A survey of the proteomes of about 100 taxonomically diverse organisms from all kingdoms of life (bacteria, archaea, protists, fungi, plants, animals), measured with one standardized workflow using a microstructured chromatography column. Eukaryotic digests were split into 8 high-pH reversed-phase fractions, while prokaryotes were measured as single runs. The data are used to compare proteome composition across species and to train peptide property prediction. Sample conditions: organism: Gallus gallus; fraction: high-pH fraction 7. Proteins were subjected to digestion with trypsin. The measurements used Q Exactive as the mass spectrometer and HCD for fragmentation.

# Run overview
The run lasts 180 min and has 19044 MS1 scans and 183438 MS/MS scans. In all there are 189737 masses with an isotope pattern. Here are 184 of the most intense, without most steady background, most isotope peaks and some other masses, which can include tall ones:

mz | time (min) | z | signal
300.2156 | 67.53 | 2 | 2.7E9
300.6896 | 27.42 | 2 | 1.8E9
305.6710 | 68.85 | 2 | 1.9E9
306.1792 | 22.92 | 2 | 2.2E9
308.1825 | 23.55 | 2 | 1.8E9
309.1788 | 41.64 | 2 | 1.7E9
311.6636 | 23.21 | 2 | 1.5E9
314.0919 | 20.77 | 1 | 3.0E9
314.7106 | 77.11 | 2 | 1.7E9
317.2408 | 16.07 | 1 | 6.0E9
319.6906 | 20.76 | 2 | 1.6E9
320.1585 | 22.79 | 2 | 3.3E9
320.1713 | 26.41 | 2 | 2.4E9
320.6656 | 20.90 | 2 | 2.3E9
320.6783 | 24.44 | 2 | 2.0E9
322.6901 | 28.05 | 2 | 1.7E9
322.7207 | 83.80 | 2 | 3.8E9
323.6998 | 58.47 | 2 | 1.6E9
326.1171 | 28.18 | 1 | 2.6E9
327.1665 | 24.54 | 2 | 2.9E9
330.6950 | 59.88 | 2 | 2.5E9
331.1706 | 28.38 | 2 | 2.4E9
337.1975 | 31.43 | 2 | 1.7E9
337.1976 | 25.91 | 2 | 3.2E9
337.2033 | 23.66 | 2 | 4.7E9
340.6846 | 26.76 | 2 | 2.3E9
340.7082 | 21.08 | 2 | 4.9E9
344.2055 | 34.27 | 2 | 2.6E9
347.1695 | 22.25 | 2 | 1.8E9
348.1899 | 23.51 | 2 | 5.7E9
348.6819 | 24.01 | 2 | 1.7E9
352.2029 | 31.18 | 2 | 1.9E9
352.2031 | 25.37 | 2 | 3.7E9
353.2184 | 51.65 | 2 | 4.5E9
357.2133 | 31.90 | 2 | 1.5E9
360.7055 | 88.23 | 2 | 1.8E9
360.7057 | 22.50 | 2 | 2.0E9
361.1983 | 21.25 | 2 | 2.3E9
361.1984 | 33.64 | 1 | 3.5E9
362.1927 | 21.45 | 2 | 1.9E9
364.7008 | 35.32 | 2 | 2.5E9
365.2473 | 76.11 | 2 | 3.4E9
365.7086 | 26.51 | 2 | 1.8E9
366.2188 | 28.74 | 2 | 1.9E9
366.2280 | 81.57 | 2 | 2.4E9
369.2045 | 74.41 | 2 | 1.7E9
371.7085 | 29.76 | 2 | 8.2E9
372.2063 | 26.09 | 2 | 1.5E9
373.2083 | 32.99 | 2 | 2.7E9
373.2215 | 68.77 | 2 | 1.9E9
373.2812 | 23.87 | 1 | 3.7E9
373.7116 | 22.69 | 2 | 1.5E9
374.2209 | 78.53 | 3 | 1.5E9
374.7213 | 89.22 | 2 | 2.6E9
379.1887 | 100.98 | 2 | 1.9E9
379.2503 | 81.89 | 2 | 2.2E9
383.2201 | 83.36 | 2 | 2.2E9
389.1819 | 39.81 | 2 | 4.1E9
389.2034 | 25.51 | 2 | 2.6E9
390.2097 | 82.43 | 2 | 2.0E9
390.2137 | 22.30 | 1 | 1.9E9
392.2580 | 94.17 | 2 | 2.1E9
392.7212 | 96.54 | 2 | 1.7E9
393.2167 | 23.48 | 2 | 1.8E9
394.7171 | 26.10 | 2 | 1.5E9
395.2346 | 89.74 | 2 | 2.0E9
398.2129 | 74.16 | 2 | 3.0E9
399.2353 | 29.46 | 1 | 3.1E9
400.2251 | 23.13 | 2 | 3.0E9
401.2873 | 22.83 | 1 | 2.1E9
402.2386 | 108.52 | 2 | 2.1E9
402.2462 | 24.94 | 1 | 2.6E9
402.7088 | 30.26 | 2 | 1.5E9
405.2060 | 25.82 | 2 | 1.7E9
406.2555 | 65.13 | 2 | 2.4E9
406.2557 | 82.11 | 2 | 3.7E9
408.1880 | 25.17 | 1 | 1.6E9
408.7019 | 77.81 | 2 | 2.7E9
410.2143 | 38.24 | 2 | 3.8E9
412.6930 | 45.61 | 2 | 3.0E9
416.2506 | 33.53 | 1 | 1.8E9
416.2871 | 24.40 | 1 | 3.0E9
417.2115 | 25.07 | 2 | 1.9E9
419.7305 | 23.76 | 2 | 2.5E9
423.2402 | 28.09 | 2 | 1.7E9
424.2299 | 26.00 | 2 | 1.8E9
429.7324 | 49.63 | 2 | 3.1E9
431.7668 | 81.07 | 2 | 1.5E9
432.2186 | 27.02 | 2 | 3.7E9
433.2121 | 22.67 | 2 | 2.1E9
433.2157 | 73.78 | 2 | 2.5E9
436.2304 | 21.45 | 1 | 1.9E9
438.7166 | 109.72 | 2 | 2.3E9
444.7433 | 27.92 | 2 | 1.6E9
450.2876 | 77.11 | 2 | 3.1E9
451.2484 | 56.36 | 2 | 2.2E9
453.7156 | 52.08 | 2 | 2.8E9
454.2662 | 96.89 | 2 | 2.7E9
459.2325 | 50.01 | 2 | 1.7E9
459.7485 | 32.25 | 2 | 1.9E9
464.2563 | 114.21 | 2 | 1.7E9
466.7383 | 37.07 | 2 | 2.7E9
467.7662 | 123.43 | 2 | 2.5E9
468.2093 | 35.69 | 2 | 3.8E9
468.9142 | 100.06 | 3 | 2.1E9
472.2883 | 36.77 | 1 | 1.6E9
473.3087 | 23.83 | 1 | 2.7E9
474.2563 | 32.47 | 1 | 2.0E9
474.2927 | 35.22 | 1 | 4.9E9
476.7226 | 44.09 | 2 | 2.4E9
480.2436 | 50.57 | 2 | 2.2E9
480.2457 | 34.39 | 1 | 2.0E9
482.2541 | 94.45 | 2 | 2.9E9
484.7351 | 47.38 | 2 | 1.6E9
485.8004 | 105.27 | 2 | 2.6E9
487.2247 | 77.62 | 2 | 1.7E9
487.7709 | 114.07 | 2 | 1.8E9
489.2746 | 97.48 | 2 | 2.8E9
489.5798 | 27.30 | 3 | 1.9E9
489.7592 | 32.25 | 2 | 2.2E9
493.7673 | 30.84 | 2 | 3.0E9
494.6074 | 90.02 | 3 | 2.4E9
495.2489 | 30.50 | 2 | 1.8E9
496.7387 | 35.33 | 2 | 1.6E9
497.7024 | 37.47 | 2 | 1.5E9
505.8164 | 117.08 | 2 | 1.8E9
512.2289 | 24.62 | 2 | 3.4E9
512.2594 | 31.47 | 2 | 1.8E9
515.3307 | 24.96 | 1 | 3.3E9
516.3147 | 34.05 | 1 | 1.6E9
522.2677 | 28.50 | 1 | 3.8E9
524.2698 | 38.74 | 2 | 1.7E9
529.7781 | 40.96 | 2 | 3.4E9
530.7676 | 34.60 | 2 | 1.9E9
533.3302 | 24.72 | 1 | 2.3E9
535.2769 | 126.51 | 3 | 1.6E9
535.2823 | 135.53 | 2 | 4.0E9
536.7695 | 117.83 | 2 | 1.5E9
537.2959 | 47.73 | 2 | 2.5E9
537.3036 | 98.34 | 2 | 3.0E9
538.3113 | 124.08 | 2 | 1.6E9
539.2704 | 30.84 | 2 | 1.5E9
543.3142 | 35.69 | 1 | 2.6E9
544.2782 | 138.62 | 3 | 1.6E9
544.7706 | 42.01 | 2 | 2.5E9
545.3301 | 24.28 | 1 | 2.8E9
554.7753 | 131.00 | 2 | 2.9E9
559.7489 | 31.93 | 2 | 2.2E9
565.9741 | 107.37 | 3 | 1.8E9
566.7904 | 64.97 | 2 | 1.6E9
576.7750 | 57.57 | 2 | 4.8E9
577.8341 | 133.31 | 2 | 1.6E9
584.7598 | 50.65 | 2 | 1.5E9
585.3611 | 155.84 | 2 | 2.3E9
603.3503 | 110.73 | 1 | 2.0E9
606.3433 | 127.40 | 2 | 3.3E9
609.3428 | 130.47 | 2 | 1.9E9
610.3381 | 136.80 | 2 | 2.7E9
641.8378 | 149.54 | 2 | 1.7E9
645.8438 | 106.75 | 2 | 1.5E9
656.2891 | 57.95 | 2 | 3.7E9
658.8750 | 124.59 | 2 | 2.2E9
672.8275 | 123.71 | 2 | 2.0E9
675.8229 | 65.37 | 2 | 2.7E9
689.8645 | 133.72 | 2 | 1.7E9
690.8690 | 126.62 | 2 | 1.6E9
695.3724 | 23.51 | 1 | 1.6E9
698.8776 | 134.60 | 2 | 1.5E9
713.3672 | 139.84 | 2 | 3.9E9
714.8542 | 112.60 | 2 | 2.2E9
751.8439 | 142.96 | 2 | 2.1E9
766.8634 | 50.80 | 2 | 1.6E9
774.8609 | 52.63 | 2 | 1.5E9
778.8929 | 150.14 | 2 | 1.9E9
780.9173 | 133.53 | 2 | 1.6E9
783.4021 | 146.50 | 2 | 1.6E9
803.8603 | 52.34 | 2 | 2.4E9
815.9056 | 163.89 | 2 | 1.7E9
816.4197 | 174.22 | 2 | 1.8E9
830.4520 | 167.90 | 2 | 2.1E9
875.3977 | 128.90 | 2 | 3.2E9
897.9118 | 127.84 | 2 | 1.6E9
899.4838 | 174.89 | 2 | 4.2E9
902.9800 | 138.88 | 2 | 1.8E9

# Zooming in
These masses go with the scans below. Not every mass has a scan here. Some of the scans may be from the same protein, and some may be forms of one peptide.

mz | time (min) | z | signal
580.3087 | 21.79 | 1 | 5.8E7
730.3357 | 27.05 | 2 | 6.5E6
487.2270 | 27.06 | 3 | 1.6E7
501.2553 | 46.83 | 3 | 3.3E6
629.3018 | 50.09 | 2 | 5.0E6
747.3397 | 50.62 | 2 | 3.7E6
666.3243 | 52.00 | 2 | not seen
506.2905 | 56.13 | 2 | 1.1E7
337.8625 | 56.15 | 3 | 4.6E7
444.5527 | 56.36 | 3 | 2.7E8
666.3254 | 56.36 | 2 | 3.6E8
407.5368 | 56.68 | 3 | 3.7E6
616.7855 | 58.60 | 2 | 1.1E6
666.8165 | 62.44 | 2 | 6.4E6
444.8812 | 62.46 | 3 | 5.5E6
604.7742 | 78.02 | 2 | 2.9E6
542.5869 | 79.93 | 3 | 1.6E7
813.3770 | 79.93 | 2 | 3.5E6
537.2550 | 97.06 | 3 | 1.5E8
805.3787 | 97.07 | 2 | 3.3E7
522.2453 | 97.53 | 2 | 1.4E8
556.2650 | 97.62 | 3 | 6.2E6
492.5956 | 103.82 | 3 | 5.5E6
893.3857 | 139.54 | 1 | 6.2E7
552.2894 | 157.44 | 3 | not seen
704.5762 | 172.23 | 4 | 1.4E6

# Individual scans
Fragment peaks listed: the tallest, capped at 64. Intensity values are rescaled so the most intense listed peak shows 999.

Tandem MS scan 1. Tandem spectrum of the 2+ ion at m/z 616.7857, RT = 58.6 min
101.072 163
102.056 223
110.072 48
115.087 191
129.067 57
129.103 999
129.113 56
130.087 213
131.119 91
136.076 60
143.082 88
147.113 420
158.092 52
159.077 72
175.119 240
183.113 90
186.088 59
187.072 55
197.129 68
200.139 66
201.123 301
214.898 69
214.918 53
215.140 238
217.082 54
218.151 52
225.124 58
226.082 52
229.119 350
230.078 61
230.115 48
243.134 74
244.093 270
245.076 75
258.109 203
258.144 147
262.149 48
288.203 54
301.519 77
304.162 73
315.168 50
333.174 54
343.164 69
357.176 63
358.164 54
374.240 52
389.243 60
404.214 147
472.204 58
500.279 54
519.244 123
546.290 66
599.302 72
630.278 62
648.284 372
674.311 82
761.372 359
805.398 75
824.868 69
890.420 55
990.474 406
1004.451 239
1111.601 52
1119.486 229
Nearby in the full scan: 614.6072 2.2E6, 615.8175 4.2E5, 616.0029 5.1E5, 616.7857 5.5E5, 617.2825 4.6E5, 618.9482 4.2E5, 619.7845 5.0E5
Candidates, best first:
#1 LDNELEDAE(cam)K (0.90)
From: 26S proteasome non-ATPase regulatory subunit 6 (PSMD6, A0A8V0Z6E1)
Peak labels:
129.10 y1-H2O
147.11 y1
648.28 y5
761.37 y6
229.12 b2
201.12 a2
1004.45 y8
1119.49 y9
102.06 imm E
130.09 y1-NH3
404.21 y3
519.24 y4
343.16 b3
357.18 internal NEL
630.28 y5-H2O
472.20 b4
890.42 y7
333.17 y2
358.16 internal LED
315.17 a3

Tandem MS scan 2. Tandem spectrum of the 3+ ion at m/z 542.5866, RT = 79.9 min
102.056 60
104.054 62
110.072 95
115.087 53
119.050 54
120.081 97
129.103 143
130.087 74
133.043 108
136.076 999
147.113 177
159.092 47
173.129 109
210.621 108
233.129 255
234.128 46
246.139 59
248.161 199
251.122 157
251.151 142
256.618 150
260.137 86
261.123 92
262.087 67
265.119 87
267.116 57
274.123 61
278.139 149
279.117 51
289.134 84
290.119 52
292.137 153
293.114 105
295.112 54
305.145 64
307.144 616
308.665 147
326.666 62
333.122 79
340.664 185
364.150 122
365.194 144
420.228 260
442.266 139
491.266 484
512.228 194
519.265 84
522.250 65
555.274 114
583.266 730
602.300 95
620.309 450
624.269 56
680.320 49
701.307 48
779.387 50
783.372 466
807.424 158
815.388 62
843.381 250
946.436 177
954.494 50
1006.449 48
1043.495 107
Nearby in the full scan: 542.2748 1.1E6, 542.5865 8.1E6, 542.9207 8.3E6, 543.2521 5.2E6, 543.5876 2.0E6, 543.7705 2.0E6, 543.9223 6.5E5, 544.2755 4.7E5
Candidates, best first:
#1 LHNM(ox)APYYEALC(cam)K (0.99)
From: 26S proteasome non-ATPase regulatory subunit 6 (PSMD6, A0A8V0Z6E1)
Peak labels:
136.08 imm Y
583.27 b5
307.14 y2
491.27 y4
783.37 y6
620.31 y5
420.23 y3
233.13 internal PY-CO
843.38 b7
512.23 b4
340.66 b6++
946.44 y7
147.11 y1
292.14 b5++
256.62 b4++
365.19 b3
129.10 y1-H2O
251.15 b2
364.15 internal YEA
555.27 a5
133.04 imm C(cam)
1043.50 y8
293.11 internal YE
602.30 y5-H2O
110.07 imm H
261.12 internal PY
265.12 internal YE-CO
289.13 y2-H2O
333.12 internal NM(ox)A
130.09 y1-NH3
262.09 internal NM(ox)
522.25 y8++
815.39 a7
104.05 imm M
274.12 internal LC(cam)
102.06 imm E
246.14 y4++
624.27 internal PYYEA
290.12 y2-NH3
779.39 b7-CH4SO
680.32 b6
1006.45 b8

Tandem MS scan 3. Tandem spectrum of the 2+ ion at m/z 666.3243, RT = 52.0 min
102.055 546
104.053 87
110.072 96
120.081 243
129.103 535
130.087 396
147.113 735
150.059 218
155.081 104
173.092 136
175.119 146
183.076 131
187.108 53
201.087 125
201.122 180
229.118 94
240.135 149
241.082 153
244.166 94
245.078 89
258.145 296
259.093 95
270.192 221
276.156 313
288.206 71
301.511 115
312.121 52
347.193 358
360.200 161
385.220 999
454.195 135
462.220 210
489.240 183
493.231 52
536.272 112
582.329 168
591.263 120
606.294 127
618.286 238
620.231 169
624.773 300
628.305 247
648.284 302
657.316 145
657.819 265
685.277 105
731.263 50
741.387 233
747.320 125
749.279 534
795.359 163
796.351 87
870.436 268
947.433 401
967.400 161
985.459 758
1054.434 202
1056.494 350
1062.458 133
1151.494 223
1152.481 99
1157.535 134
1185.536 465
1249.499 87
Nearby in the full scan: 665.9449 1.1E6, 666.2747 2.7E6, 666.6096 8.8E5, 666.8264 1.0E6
Candidates, best first:
#1 RLDNELEDAEK (0.99)
From: 26S proteasome non-ATPase regulatory subunit 6 (PSMD6, A0A8V0Z6E1)
Peak labels:
385.22 b3
985.46 b8
147.11 y1
102.06 imm E
129.10 y1-H2O
1185.54 b10
947.43 y8
130.09 y1-NH3
347.19 y3
1056.49 b9
276.16 y2
258.15 y2-H2O
870.44 b7
657.82 parent-NH3++
628.31 b5
741.39 b6
270.19 b2
462.22 y4
201.12 internal LD-CO
657.32 parent-H2O++
173.09 internal AE-CO
1157.54 y10-H2O
1062.46 y9
183.08 internal AE-H2O
201.09 internal AE
591.26 y5
229.12 internal LD
245.08 internal ED
493.23 b8++
Probable second peptide in the scan: KNDM(ox)DEPPSGDFGGEEEK [z=3] - b5 620.23, y6 648.28, b6 749.28, y9 967.40, y10 1054.43

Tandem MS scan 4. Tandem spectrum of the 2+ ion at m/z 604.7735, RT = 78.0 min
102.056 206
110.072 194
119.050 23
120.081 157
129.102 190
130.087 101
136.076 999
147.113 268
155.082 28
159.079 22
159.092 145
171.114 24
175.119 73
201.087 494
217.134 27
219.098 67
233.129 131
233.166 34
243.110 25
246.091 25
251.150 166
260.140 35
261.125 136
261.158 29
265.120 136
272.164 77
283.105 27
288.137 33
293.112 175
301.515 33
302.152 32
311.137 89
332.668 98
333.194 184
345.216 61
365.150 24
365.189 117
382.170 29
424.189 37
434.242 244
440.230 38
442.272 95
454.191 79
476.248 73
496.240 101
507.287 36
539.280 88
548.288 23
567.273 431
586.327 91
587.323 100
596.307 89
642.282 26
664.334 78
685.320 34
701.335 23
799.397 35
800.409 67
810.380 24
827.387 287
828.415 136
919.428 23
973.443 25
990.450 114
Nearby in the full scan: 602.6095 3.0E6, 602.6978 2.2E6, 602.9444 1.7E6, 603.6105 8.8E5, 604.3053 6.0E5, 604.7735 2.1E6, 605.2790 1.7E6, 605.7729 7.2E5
Candidates, best first:
#1 LHNMAPYYEA (0.99)
From: 26S proteasome non-ATPase regulatory subunit 6 (PSMD6, A0A8V0Z6E1)
Peak labels:
136.08 imm Y
201.09 y2-H2O
567.27 b5
827.39 b7
102.06 imm E
110.07 imm H
293.11 internal YE
251.15 b2
265.12 internal YE-CO
261.13 internal PY
233.13 internal PY-CO
365.19 b3
990.45 b8
496.24 b4
332.67 b6++
539.28 a5
454.19 internal HNMA
664.33 b6
219.10 y2
424.19 internal PYY
799.40 a7
642.28 y5
246.09 internal NM

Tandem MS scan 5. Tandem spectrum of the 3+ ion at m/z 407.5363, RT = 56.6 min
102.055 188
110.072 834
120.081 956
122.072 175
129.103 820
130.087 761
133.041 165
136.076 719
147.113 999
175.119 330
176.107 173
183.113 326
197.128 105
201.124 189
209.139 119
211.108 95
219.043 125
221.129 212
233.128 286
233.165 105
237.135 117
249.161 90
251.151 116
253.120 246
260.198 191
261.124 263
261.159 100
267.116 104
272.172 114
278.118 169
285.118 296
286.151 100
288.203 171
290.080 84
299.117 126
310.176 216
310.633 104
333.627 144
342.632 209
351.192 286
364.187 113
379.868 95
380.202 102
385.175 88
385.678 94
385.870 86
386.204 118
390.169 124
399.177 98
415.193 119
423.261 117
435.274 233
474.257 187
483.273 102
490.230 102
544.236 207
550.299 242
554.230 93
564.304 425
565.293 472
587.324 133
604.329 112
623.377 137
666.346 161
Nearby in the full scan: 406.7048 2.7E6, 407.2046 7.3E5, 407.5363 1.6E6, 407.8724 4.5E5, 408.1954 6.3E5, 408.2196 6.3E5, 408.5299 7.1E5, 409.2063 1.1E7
Candidates, best first:
#1 M(ox)ATGGYSLYLK isolated at M+1 (0.45)
From: Zinc finger protein 51 (Zfp51, A0ABK0M361, Rattus norvegicus), if the peptide is right
Peak labels:
147.11 y1
129.10 y1-H2O
130.09 y1-NH3
136.08 imm Y
260.20 y2
623.38 y5
386.20 parent-CH4SO+++ iso1
423.26 y3
385.87 parent-CH4SO+++

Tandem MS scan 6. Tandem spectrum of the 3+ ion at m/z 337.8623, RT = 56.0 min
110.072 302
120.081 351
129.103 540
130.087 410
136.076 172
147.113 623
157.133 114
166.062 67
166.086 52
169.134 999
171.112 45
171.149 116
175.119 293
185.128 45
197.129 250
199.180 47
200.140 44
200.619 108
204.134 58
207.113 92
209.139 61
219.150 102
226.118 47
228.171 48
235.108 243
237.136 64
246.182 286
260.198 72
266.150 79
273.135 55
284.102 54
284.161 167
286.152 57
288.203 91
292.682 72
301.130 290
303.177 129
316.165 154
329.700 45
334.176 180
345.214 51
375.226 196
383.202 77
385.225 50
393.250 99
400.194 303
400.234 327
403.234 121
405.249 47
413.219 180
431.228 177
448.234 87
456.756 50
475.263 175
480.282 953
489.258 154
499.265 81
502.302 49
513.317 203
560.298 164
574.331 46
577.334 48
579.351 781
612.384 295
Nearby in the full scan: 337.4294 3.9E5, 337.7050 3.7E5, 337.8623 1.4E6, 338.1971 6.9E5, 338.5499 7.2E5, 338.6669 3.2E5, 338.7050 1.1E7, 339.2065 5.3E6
Candidates, best first:
#1 VYHVLPQR (0.99)
From: Protein odr-4 homolog (ODR4, Q5ZKH8)
Peak labels:
400.23 y3
400.19 b3
110.07 imm H
612.38 y5
175.12 y1
513.32 y4
375.23 y6++
136.08 imm Y
303.18 y2
200.62 y3++
499.27 b4
383.20 y3-NH3
286.15 y2-NH3
456.76 y7++

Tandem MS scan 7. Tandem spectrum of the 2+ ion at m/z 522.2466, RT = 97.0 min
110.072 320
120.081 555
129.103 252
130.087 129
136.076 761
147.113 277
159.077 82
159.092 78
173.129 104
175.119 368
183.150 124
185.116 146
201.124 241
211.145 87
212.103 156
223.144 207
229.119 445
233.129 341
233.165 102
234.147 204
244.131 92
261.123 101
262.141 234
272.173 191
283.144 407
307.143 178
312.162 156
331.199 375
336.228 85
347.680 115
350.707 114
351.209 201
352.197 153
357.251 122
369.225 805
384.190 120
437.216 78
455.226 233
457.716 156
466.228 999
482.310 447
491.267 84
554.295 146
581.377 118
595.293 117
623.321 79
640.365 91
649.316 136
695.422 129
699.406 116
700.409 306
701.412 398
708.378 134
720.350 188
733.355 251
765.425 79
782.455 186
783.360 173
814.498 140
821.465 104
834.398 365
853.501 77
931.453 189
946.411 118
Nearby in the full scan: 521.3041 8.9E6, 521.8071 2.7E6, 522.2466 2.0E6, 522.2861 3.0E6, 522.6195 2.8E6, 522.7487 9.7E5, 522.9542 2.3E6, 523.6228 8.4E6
Candidates, best first:
#1 PYYEALC(cam)K (0.40)
From: 26S proteasome non-ATPase regulatory subunit 6 (PSMD6, A0A8V0Z6E1), if the peptide is right
Peak labels:
136.08 imm Y
233.13 a2
147.11 y1
129.10 y1-H2O
307.14 y2
783.36 y6
130.09 y1-NH3
261.12 b2
491.27 y4

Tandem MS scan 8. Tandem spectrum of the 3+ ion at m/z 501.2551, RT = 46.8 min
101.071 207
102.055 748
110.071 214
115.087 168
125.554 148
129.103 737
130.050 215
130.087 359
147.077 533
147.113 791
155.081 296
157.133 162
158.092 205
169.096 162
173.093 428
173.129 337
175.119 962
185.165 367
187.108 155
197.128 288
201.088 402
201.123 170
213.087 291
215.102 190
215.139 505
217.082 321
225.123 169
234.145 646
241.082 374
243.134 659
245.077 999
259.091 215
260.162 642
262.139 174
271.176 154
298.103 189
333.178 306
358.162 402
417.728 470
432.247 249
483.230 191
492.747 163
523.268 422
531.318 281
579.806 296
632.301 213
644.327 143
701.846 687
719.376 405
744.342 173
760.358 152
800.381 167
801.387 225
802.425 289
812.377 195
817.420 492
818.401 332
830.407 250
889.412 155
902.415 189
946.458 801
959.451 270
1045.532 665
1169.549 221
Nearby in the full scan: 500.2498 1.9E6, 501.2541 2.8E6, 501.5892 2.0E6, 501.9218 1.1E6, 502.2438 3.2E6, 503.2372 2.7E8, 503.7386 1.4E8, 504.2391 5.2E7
Candidates, best first:
#1 VN(deam)EIVETNRPDSK (0.99)
From: 26S proteasome non-ATPase regulatory subunit 6 (PSMD6, A0A8V0Z6E1)
Peak labels:
946.46 y8
147.11 y1
102.06 imm E
129.10 y1-H2O
701.85 y12++
1045.53 y9
234.15 y2
817.42 y7
523.27 y9++
358.16 internal N(deam)EI
130.09 y1-NH3
579.81 y10++
483.23 internal NRPD
215.10 b2
800.38 y7-NH3
187.11 a2
644.33 y11++

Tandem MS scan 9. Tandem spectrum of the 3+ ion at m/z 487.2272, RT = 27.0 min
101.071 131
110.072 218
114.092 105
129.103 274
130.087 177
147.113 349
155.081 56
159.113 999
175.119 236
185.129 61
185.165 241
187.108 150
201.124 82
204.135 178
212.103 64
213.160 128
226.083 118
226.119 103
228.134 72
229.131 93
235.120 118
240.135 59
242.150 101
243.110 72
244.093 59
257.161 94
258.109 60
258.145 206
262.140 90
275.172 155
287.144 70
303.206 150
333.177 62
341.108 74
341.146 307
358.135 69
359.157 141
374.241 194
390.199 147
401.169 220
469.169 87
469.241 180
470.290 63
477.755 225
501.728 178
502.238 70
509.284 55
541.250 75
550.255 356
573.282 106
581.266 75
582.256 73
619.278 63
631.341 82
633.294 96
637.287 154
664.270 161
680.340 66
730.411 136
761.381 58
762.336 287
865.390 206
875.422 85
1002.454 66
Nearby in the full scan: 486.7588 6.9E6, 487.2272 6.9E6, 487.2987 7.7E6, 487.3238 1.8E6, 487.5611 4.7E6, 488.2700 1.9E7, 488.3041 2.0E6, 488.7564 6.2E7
Candidates, best first:
#1 SVSSPHSDSDNSLK (0.90)
From: MORC family CW-type zinc finger 4 (MORC4, A0A8V0YQ55)
Peak labels:
159.11 a2
550.26 y10++
147.11 y1
129.10 y1-H2O
110.07 imm H
865.39 y8
501.73 y9++
130.09 y1-NH3
637.29 y12++
187.11 b2
541.25 y10-H2O++
1002.45 y9

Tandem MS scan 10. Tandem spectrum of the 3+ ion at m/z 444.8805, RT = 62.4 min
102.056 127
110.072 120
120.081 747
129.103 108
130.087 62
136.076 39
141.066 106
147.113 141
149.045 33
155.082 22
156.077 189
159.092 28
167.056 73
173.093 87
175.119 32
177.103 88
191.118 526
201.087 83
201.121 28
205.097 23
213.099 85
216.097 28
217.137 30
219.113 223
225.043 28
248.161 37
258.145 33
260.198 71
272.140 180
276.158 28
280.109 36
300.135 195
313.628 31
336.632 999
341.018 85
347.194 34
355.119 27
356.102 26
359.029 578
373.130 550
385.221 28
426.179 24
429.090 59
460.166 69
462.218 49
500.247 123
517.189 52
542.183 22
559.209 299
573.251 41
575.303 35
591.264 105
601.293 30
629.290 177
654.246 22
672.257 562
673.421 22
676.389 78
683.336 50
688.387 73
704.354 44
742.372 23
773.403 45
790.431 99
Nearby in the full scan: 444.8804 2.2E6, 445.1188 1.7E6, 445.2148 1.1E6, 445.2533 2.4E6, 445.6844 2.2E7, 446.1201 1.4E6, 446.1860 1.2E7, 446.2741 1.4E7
Relative to scan 3, this peptide measures about 0.99 Da heavier. Recurring here: scan 3's b3, y1, y2, y3, y4 and y5. Shifted by that mass: scan 3's b5 to 629.29, b6 to 742.37.
Candidates, best first:
#1 RLDN(deam)ELEDAEK (0.90)
From: 26S proteasome non-ATPase regulatory subunit 6 (PSMD6, A0A8V0Z6E1)
Peak labels:
629.29 b5
147.11 y1
102.06 imm E
500.25 b4
129.10 y1-H2O
591.26 y5
130.09 y1-NH3
462.22 y4
704.35 y6
573.25 y5-H2O
347.19 y3
258.15 y2-H2O
601.29 a5
385.22 b3
276.16 y2
742.37 b6

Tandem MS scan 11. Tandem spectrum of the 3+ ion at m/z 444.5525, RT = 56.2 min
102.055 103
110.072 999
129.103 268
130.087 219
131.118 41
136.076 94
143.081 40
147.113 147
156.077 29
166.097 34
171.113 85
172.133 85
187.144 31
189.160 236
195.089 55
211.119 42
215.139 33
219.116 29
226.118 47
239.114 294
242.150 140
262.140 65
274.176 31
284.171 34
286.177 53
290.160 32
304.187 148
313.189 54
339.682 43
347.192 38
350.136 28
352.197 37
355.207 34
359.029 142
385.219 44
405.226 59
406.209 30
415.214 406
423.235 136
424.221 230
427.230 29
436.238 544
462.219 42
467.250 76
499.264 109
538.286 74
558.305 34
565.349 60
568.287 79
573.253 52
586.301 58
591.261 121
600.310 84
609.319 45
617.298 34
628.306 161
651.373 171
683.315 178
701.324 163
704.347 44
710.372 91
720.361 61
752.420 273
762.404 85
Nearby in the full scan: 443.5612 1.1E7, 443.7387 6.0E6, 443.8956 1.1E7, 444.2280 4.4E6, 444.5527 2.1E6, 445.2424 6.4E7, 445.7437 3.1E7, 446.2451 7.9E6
The same neutral mass as scan 3, at another charge, but 4 min later. Shared peaks include scan 3's b3, b5, y1, y3, y4 and y5.
Candidates, best first:
#1 RLDNELEDAEK (0.90)
From: 26S proteasome non-ATPase regulatory subunit 6 (PSMD6, A0A8V0Z6E1)
Peak labels:
129.10 y1-H2O
130.09 y1-NH3
628.31 b5
147.11 y1
591.26 y5
499.26 b4
102.06 imm E
600.31 a5
573.25 y5-H2O
704.35 y6
385.22 b3
462.22 y4
347.19 y3

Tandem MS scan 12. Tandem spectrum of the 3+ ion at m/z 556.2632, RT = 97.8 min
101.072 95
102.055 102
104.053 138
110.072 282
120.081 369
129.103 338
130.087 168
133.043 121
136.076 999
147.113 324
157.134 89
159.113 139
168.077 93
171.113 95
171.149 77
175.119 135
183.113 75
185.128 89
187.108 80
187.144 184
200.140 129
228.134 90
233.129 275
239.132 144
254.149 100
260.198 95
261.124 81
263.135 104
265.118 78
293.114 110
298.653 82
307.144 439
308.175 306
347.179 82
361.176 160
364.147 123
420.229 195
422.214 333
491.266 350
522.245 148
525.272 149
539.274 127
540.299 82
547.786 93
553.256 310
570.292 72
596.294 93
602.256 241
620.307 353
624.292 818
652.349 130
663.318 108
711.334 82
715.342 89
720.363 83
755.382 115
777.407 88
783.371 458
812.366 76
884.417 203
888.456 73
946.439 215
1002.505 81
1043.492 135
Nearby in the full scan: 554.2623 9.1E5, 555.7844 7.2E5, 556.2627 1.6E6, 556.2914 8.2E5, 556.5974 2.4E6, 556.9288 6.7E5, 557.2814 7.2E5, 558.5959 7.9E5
Candidates, best first:
#1 (cam)-LHNMAPYYEALC(cam)K (0.45)
#2 LH(cam)NMAPYYEALC(cam)K (0.45)
Too few site-determining ions to place the modification firmly.
From: 26S proteasome non-ATPase regulatory subunit 6 (PSMD6, A0A8V0Z6E1)
Peak labels (top candidate):
136.08 imm Y
624.29 b5
783.37 y6
307.14 y2
620.31 y5
491.27 y4
129.10 y1-H2O
422.21 b3
147.11 y1
553.26 b4
308.18 b2
110.07 imm H
233.13 internal PY-CO
946.44 y7
884.42 b7
420.23 y3
130.09 y1-NH3
361.18 b6++
522.25 y8++
104.05 imm M
1043.49 y8
133.04 imm C(cam)
293.11 internal YE
102.06 imm E
171.11 b1
596.29 a5
157.13 internal AL-CO
185.13 internal AL
261.12 internal PY
265.12 internal YE-CO

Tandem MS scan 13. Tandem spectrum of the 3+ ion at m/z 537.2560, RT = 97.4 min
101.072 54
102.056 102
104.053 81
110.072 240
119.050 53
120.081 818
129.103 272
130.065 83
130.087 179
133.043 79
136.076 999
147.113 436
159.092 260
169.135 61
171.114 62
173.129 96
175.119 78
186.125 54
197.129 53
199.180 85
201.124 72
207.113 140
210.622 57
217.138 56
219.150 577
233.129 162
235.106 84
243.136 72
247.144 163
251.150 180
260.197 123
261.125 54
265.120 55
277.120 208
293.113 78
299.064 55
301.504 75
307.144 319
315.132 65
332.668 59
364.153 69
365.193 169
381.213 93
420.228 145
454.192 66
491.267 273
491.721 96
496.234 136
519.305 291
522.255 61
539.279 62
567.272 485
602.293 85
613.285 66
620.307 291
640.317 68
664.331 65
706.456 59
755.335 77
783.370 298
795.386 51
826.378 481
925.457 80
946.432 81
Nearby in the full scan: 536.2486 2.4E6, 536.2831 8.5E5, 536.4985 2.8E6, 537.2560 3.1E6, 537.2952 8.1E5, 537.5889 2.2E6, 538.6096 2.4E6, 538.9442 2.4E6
Relative to scan 2, this peptide measures about 15.99 Da lighter. Recurring here: scan 2's b3, y1, y2, y3, y4, y5, y6 and y7. Shifted by that mass, divided by the ion's charge: scan 2's b4 to 496.23, b5 to 567.27, b6 to 664.33, b6++ to 332.67.
Candidates, best first:
#1 LHNMAPYYEALC(cam)K (0.99)
From: 26S proteasome non-ATPase regulatory subunit 6 (PSMD6, A0A8V0Z6E1)
Peak labels:
136.08 imm Y
567.27 b5
147.11 y1
307.14 y2
783.37 y6
620.31 y5
491.27 y4
129.10 y1-H2O
110.07 imm H
251.15 b2
130.09 y1-NH3
365.19 b3
233.13 internal PY-CO
420.23 y3
496.23 b4
102.06 imm E
602.29 y5-H2O
104.05 imm M
946.43 y7
133.04 imm C(cam)
293.11 internal YE
364.15 internal YEA
664.33 b6
539.28 a5
332.67 b6++
265.12 internal YE-CO
261.13 internal PY

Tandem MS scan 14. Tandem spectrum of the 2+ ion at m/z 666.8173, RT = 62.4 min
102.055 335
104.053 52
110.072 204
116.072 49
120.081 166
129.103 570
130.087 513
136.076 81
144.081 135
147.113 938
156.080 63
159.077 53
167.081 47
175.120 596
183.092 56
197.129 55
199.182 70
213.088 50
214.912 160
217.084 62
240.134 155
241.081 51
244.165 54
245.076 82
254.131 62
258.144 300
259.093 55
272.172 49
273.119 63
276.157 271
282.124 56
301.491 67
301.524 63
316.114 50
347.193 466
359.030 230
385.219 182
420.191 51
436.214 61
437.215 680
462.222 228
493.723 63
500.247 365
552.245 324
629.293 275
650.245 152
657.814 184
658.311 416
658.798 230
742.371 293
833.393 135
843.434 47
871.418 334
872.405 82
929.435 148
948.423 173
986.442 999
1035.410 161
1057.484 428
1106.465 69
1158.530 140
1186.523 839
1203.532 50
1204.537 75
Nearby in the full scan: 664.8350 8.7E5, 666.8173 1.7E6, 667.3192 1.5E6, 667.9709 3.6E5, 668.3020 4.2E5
The same neutral mass as scan 10, in a different charge state and at about the same time. The peaks in common include scan 10's b3, b4, b5, b6, y1, y2, y3 and y4.
Candidates, best first:
#1 RLDN(deam)ELEDAEK (0.99)
From: 26S proteasome non-ATPase regulatory subunit 6 (PSMD6, A0A8V0Z6E1)
Peak labels:
986.44 b8
147.11 y1
1186.52 b10
129.10 y1-H2O
130.09 y1-NH3
347.19 y3
1057.48 b9
658.31 parent-NH3++
500.25 b4
102.06 imm E
871.42 b7
258.14 y2-H2O
742.37 b6
629.29 b5
276.16 y2
462.22 y4
657.81 parent-H2O++
385.22 b3
948.42 y8
1158.53 y10-H2O
833.39 y7
245.08 internal N(deam)E
493.72 b8++
217.08 internal N(deam)E-CO
436.21 b7++
316.11 internal EDA

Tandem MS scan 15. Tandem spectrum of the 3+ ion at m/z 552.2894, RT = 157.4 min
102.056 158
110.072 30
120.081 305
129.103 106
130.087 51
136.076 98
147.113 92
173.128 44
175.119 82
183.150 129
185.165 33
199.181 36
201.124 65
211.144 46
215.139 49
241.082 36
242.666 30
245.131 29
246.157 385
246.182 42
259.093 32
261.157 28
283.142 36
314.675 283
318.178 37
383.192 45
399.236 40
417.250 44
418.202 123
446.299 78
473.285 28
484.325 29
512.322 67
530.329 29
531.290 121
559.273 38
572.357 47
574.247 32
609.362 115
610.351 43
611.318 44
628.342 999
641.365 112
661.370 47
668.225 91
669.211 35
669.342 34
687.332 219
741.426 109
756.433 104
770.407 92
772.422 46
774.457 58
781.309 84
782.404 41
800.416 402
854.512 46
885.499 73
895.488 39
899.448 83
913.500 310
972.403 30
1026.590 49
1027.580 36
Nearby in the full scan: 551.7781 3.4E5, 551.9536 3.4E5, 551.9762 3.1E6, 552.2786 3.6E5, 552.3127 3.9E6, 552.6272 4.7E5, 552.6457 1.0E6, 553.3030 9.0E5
Candidates, best first:
#1 LRELEEEFYSLVK (0.90)
From: Jade family PHD finger 3 (JADE3, A0A8V0XGU2)
Peak labels:
120.08 imm F
102.06 imm E
609.36 y5
641.37 b5
129.10 y1-H2O
756.43 y6
136.08 imm Y
770.41 b6
147.11 y1
899.45 b7
446.30 y4
512.32 b4
130.09 y1-NH3
215.14 y4-NH3++
246.18 y2
399.24 b3
484.33 a4

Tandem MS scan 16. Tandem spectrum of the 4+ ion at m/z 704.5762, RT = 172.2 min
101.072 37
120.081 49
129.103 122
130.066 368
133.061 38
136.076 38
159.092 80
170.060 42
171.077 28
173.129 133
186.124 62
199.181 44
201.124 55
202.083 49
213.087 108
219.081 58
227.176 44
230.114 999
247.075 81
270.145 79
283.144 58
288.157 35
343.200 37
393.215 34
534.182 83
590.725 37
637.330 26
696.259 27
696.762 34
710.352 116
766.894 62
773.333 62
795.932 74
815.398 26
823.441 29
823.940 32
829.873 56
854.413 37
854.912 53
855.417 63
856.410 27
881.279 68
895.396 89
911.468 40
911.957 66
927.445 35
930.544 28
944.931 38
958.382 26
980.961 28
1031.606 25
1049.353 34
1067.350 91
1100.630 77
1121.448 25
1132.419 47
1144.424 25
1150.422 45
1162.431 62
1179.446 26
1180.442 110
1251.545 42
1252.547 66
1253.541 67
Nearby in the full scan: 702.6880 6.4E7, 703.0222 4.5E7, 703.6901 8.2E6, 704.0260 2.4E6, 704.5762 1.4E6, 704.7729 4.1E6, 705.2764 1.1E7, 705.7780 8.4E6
Candidates, best first:
#1 IGGELEEQAVMLDDFSHELDSTHSR (0.90)
From: Syntaxin-6 (STX6, Q5ZL19)
Peak labels:
895.40 y15++
773.33 y13++
829.87 y14++
120.08 imm F
944.93 y16++
101.07 imm Q
927.45 b9
856.41 b8
815.40 y7

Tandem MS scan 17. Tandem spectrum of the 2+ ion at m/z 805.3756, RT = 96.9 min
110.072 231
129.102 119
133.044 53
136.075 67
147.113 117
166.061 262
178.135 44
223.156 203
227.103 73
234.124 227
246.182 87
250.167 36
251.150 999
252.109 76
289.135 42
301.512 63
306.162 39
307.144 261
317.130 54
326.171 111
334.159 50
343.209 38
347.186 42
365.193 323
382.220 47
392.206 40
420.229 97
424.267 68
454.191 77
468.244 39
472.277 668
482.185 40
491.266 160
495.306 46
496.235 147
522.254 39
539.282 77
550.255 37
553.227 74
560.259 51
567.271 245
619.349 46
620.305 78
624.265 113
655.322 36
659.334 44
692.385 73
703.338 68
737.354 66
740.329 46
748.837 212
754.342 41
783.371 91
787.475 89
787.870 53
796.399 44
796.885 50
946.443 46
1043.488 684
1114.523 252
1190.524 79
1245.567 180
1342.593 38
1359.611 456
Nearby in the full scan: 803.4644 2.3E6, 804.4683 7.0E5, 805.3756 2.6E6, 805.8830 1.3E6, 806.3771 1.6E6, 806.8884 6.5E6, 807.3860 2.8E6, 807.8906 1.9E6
Same neutral mass as scan 13, at another charge and at about the same time. Shared peaks include that scan's b5, y1, y2, y3, y4, y5, y6 and y7.
Candidates, best first:
#1 LHNMAPYYEALC(cam)K (0.99)
From: 26S proteasome non-ATPase regulatory subunit 6 (PSMD6, A0A8V0Z6E1)
Peak labels:
251.15 b2
1043.49 y8
1359.61 y11
365.19 b3
307.14 y2
1114.52 y9
567.27 b5
110.07 imm H
748.84 y12++
223.16 a2
1245.57 y10
491.27 y4
496.24 b4
129.10 y1-H2O
147.11 y1
624.27 internal PYYEA
420.23 y3
783.37 y6
1190.52 b10
620.31 y5
252.11 internal HN
553.23 internal PYYE
136.08 imm Y
737.35 internal PYYEAL
317.13 internal NMA
133.04 imm C(cam)
946.44 y7
740.33 y12-NH3++
289.14 y2-H2O
347.19 b3-H2O
1342.59 y11-NH3

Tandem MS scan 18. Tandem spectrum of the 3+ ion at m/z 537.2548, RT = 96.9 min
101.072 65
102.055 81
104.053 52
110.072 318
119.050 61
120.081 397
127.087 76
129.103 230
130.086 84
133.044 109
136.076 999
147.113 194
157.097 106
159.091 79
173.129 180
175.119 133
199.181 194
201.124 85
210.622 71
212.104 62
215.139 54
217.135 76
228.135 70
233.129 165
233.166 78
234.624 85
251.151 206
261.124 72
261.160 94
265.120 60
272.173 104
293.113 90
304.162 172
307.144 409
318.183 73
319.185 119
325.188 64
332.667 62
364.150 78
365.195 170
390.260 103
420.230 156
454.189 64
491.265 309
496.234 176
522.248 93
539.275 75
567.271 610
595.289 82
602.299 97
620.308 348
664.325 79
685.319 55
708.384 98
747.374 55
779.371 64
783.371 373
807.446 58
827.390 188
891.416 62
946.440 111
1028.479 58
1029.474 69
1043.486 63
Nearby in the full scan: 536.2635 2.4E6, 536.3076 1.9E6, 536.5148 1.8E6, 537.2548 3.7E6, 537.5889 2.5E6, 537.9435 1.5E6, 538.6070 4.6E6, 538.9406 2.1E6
The same precursor as scan 13. Recurring here: scan 13's b6++, y1, y2, y3, y4, y5, y6 and y7.
Candidates, best first:
#1 LHNMAPYYEALC(cam)K (0.99)
From: 26S proteasome non-ATPase regulatory subunit 6 (PSMD6, A0A8V0Z6E1)
Peak labels:
136.08 imm Y
567.27 b5
307.14 y2
783.37 y6
620.31 y5
110.07 imm H
491.27 y4
129.10 y1-H2O
251.15 b2
147.11 y1
827.39 b7
496.23 b4
365.20 b3
233.13 internal PY-CO
420.23 y3
946.44 y7
133.04 imm C(cam)
602.30 y5-H2O
522.25 y8++
293.11 internal YE
130.09 y1-NH3
102.06 imm E
664.33 b6
364.15 internal YEA
539.28 a5
261.12 internal PY
454.19 internal HNMA
1043.49 y8
332.67 b6++
265.12 internal YE-CO
104.05 imm M

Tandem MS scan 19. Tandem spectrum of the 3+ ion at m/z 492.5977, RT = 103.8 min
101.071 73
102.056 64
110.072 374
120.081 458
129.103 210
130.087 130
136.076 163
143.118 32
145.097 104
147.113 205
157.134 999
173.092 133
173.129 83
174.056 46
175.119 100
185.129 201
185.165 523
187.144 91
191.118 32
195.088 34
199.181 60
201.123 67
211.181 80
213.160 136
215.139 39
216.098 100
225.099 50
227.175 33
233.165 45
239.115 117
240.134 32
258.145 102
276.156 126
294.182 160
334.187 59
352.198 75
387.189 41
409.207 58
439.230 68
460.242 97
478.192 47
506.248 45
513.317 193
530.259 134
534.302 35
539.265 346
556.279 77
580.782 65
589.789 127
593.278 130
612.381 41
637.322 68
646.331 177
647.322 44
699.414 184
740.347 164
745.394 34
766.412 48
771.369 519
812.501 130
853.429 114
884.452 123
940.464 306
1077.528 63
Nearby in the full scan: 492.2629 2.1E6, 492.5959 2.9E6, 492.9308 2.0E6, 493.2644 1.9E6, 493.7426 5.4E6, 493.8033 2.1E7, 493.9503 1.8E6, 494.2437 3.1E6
Candidates, best first:
#1 AILTHSLFSTEEK (0.99)
From: MORC family CW-type zinc finger 4 (MORC4, A0A8V0YQ55)
Peak labels:
157.13 a2
120.08 imm F
110.07 imm H
539.27 y9++
940.46 y8
129.10 y1-H2O
147.11 y1
185.13 b2
646.33 y11++
740.35 y6
530.26 y9-H2O++
593.28 y5
130.09 y1-NH3
589.79 y10++
276.16 y2
239.12 internal TH
853.43 y7
258.15 y2-H2O
187.14 internal LT-CO
173.13 internal SL-CO
352.20 internal LTH
439.23 internal LTHS
637.32 y11-H2O++
201.12 internal SL
580.78 y10-H2O++
102.06 imm E
1077.53 y9
199.18 internal IL-CO
334.19 internal LTH-H2O
225.10 internal HS
506.25 y4
387.19 y3-H2O
215.14 internal LT
227.18 internal IL

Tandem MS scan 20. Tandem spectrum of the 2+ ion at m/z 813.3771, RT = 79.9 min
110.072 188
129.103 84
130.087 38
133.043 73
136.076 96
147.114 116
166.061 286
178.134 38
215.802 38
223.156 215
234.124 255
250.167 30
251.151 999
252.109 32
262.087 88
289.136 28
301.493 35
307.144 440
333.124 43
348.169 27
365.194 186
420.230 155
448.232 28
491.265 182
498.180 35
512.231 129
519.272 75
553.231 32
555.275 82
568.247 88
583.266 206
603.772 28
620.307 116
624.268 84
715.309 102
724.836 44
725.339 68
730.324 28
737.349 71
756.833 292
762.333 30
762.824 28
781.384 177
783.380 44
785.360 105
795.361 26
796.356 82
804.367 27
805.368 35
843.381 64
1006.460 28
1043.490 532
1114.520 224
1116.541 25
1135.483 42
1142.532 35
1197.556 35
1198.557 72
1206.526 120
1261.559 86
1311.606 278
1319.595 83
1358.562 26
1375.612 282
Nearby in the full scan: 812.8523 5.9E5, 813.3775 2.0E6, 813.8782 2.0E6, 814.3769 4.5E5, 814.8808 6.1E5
The same neutral mass as scan 2, at another charge and at about the same time. Shared peaks include scan 2's b7, y1, y2, y3, y4, y5, y6 and y8.
Candidates, best first:
#1 LHNM(ox)APYYEALC(cam)K (0.99)
From: 26S proteasome non-ATPase regulatory subunit 6 (PSMD6, A0A8V0Z6E1)
Peak labels:
251.15 b2
1043.49 y8
307.14 y2
756.83 y12++
1375.61 y11
1311.61 y11-CH4SO
1114.52 y9
223.16 a2
583.27 b5
110.07 imm H
365.19 b3
491.27 y4
420.23 y3
512.23 b4
1206.53 b10
620.31 y5
147.11 y1
136.08 imm Y
262.09 internal NM(ox)
568.25 b9++
1261.56 y10
129.10 y1-H2O
624.27 internal PYYEA
1319.60 b11
555.28 a5
133.04 imm C(cam)
737.35 internal PYYEAL
725.34 y12-CH4SO++ iso1
843.38 b7
783.38 y6
724.84 y12-CH4SO++
333.12 internal NM(ox)A
1135.48 b9
130.09 y1-NH3
1197.56 y10-CH4SO
1142.53 b10-CH4SO
252.11 internal HN
553.23 internal PYYE
289.14 y2-H2O
448.23 b4-CH4SO
603.77 b10++
804.37 parent-H2O++
348.17 b3-NH3
1358.56 y11-NH3

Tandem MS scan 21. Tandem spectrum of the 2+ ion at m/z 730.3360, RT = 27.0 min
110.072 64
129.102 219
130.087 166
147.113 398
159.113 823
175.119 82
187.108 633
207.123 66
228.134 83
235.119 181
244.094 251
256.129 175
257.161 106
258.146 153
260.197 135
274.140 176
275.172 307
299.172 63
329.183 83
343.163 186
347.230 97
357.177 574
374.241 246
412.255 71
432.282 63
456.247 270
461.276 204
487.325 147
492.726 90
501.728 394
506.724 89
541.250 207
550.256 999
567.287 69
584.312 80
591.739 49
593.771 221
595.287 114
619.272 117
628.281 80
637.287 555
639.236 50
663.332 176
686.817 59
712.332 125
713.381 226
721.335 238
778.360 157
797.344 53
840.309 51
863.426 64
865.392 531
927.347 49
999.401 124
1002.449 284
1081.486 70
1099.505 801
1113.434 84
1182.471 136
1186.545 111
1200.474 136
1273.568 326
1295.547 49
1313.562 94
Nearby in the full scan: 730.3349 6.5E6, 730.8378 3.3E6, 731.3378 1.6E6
The same neutral mass as scan 9, in a different charge state and at about the same time. Shared peaks include scan 9's b2, y1, y8, y9, y9++, y10++ and y12++.
Candidates, best first:
#1 SVSSPHSDSDNSLK (0.99)
From: MORC family CW-type zinc finger 4 (MORC4, A0A8V0YQ55)
Peak labels:
550.26 y10++
159.11 a2
1099.51 y10
187.11 b2
637.29 y12++
865.39 y8
147.11 y1
501.73 y9++
1273.57 y12
1002.45 y9
721.34 parent-H2O++
593.77 y11++
129.10 y1-H2O
541.25 y10-H2O++
461.28 y4
343.16 b4-H2O
235.12 internal PH
663.33 y6
274.14 b3
256.13 b3-H2O
130.09 y1-NH3
778.36 y7
1182.47 b12-H2O
1200.47 b12
260.20 y2
999.40 b10
595.29 b6
1186.55 y11
347.23 y3
1313.56 b13
492.73 y9-H2O++
628.28 y12-H2O++
1081.49 y10-H2O
567.29 a6
207.12 internal PH-CO
110.07 imm H
686.82 y13++
797.34 b8
639.24 internal PHSDSD
1295.55 b13-H2O
591.74 b12-H2O++

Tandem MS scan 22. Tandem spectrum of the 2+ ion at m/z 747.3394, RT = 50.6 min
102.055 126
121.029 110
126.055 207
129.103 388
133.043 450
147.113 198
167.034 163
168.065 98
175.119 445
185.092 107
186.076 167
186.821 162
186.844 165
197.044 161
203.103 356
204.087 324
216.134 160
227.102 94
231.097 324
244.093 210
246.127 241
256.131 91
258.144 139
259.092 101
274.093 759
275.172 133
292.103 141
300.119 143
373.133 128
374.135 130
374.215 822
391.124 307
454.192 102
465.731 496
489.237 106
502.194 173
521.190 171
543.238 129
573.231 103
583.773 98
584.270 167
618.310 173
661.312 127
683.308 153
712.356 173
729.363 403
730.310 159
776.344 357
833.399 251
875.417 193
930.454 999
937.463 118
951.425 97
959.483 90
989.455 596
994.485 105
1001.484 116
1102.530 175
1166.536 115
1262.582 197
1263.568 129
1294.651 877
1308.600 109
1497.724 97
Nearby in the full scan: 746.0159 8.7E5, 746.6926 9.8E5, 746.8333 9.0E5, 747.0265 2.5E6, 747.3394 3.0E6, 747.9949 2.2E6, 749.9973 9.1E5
Candidates, best first:
#1 TEC(cam)INVDQEEQK isolated at M+1 (0.90)
From: MORC family CW-type zinc finger 4 (MORC4, A0A8V0YQ55)
Peak labels:
989.46 y8
133.04 imm C(cam)
129.10 y1-H2O
776.34 y6
203.10 a2
231.10 b2
391.12 b3
147.11 y1
1262.58 y10
875.42 y7
1102.53 y9
258.14 y2-NH3
275.17 y2
373.13 internal DQE
661.31 y5
102.06 imm E

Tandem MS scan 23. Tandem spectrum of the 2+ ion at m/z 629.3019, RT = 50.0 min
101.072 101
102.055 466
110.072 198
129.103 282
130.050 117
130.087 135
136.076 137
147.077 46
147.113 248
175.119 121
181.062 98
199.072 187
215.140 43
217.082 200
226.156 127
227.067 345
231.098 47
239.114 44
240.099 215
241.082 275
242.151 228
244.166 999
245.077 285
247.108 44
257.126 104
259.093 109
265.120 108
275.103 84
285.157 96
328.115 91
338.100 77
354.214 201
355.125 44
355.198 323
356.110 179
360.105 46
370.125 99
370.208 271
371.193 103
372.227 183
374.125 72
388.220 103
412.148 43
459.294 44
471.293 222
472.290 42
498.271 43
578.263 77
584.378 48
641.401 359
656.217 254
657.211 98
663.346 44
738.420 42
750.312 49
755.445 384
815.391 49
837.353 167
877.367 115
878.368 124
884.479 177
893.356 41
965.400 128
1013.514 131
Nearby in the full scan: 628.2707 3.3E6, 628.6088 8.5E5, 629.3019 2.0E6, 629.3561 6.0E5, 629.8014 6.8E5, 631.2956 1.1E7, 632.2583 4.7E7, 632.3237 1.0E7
Candidates, best first:
#1 EDEENGLVQPK (0.99)
From: Jade family PHD finger 3 (JADE3, A0A8V0XGU2)
Peak labels:
244.17 y2
102.06 a1
755.45 y7
641.40 y6
227.07 b2-H2O
355.20 y3-NH3
245.08 b2
129.10 y1-H2O
241.08 internal EE-H2O
656.22 b6-H2O
147.11 y1
471.29 y4
354.21 y3-H2O
217.08 a2
372.23 y3
356.11 b3-H2O
884.48 y8
130.09 y1-NH3
1013.51 y9
226.16 y2-H2O
259.09 internal EE
101.07 imm Q
657.21 b6-NH3
285.16 internal NGL
374.13 b3
584.38 y5
231.10 internal EE-CO
738.42 y7-NH3

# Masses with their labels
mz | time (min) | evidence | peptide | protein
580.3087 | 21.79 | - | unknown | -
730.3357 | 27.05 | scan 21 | SVSSPHSDSDNSLK | MORC4
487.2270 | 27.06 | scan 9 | SVSSPHSDSDNSLK | MORC4
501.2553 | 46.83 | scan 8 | VN(deam)EIVETNRPDSK | PSMD6
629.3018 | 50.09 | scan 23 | EDEENGLVQPK | JADE3
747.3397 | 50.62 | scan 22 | TEC(cam)INVDQEEQK isolated at M+1 | MORC4
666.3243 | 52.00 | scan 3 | RLDNELEDAEK | PSMD6
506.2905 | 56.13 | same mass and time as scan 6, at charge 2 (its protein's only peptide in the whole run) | VYHVLPQR | ODR4 (rests on one peptide)
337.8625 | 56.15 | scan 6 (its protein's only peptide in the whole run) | VYHVLPQR | ODR4 (rests on one peptide)
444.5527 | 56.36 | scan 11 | RLDNELEDAEK | PSMD6
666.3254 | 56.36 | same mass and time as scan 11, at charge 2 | RLDNELEDAEK | PSMD6
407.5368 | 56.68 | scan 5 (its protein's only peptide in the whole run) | M(ox)ATGGYSLYLK isolated at M+1 (only a guess) | Zfp51, if the peptide is right (rests on one peptide)
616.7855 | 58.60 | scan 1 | LDNELEDAE(cam)K | PSMD6
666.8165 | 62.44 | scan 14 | RLDN(deam)ELEDAEK | PSMD6
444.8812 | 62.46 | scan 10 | RLDN(deam)ELEDAEK | PSMD6
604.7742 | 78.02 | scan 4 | LHNMAPYYEA | PSMD6
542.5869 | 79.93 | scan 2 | LHNM(ox)APYYEALC(cam)K | PSMD6
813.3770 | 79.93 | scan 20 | LHNM(ox)APYYEALC(cam)K | PSMD6
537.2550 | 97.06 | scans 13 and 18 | LHNMAPYYEALC(cam)K | PSMD6
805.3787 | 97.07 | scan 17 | LHNMAPYYEALC(cam)K | PSMD6
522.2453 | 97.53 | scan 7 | PYYEALC(cam)K (only a guess) | PSMD6, if the peptide is right
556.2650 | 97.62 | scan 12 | (cam)-LHNMAPYYEALC(cam)K (site uncertain) | PSMD6
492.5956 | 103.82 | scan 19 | AILTHSLFSTEEK | MORC4
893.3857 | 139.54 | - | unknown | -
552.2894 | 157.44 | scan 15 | LRELEEEFYSLVK | JADE3
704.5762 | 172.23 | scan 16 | IGGELEEQAVMLDDFSHELDSTHSR | STX6

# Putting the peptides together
- Scans 1, 2, 3, 4, 8, 10, 11, 12, 13, 14, 17, 18 and 20: 5 peptides of 26S proteasome non-ATPase regulatory subunit 6 (PSMD6, A0A8V0Z6E1). These scans cover residues 47-59, 83-93 and 350-362 of its 389 residues. Scan 7 may belong here too.
- Scans 9, 19, 21 and 22: 3 peptides of MORC family CW-type zinc finger 4 (MORC4, A0A8V0YQ55). These scans cover residues 168-180, 534-547 and 600-611 of its 927 residues.
- Scans 15 and 23: 2 peptides of Jade family PHD finger 3 (JADE3, A0A8V0XGU2). These scans cover residues 439-451 and 490-500 of its 858 residues.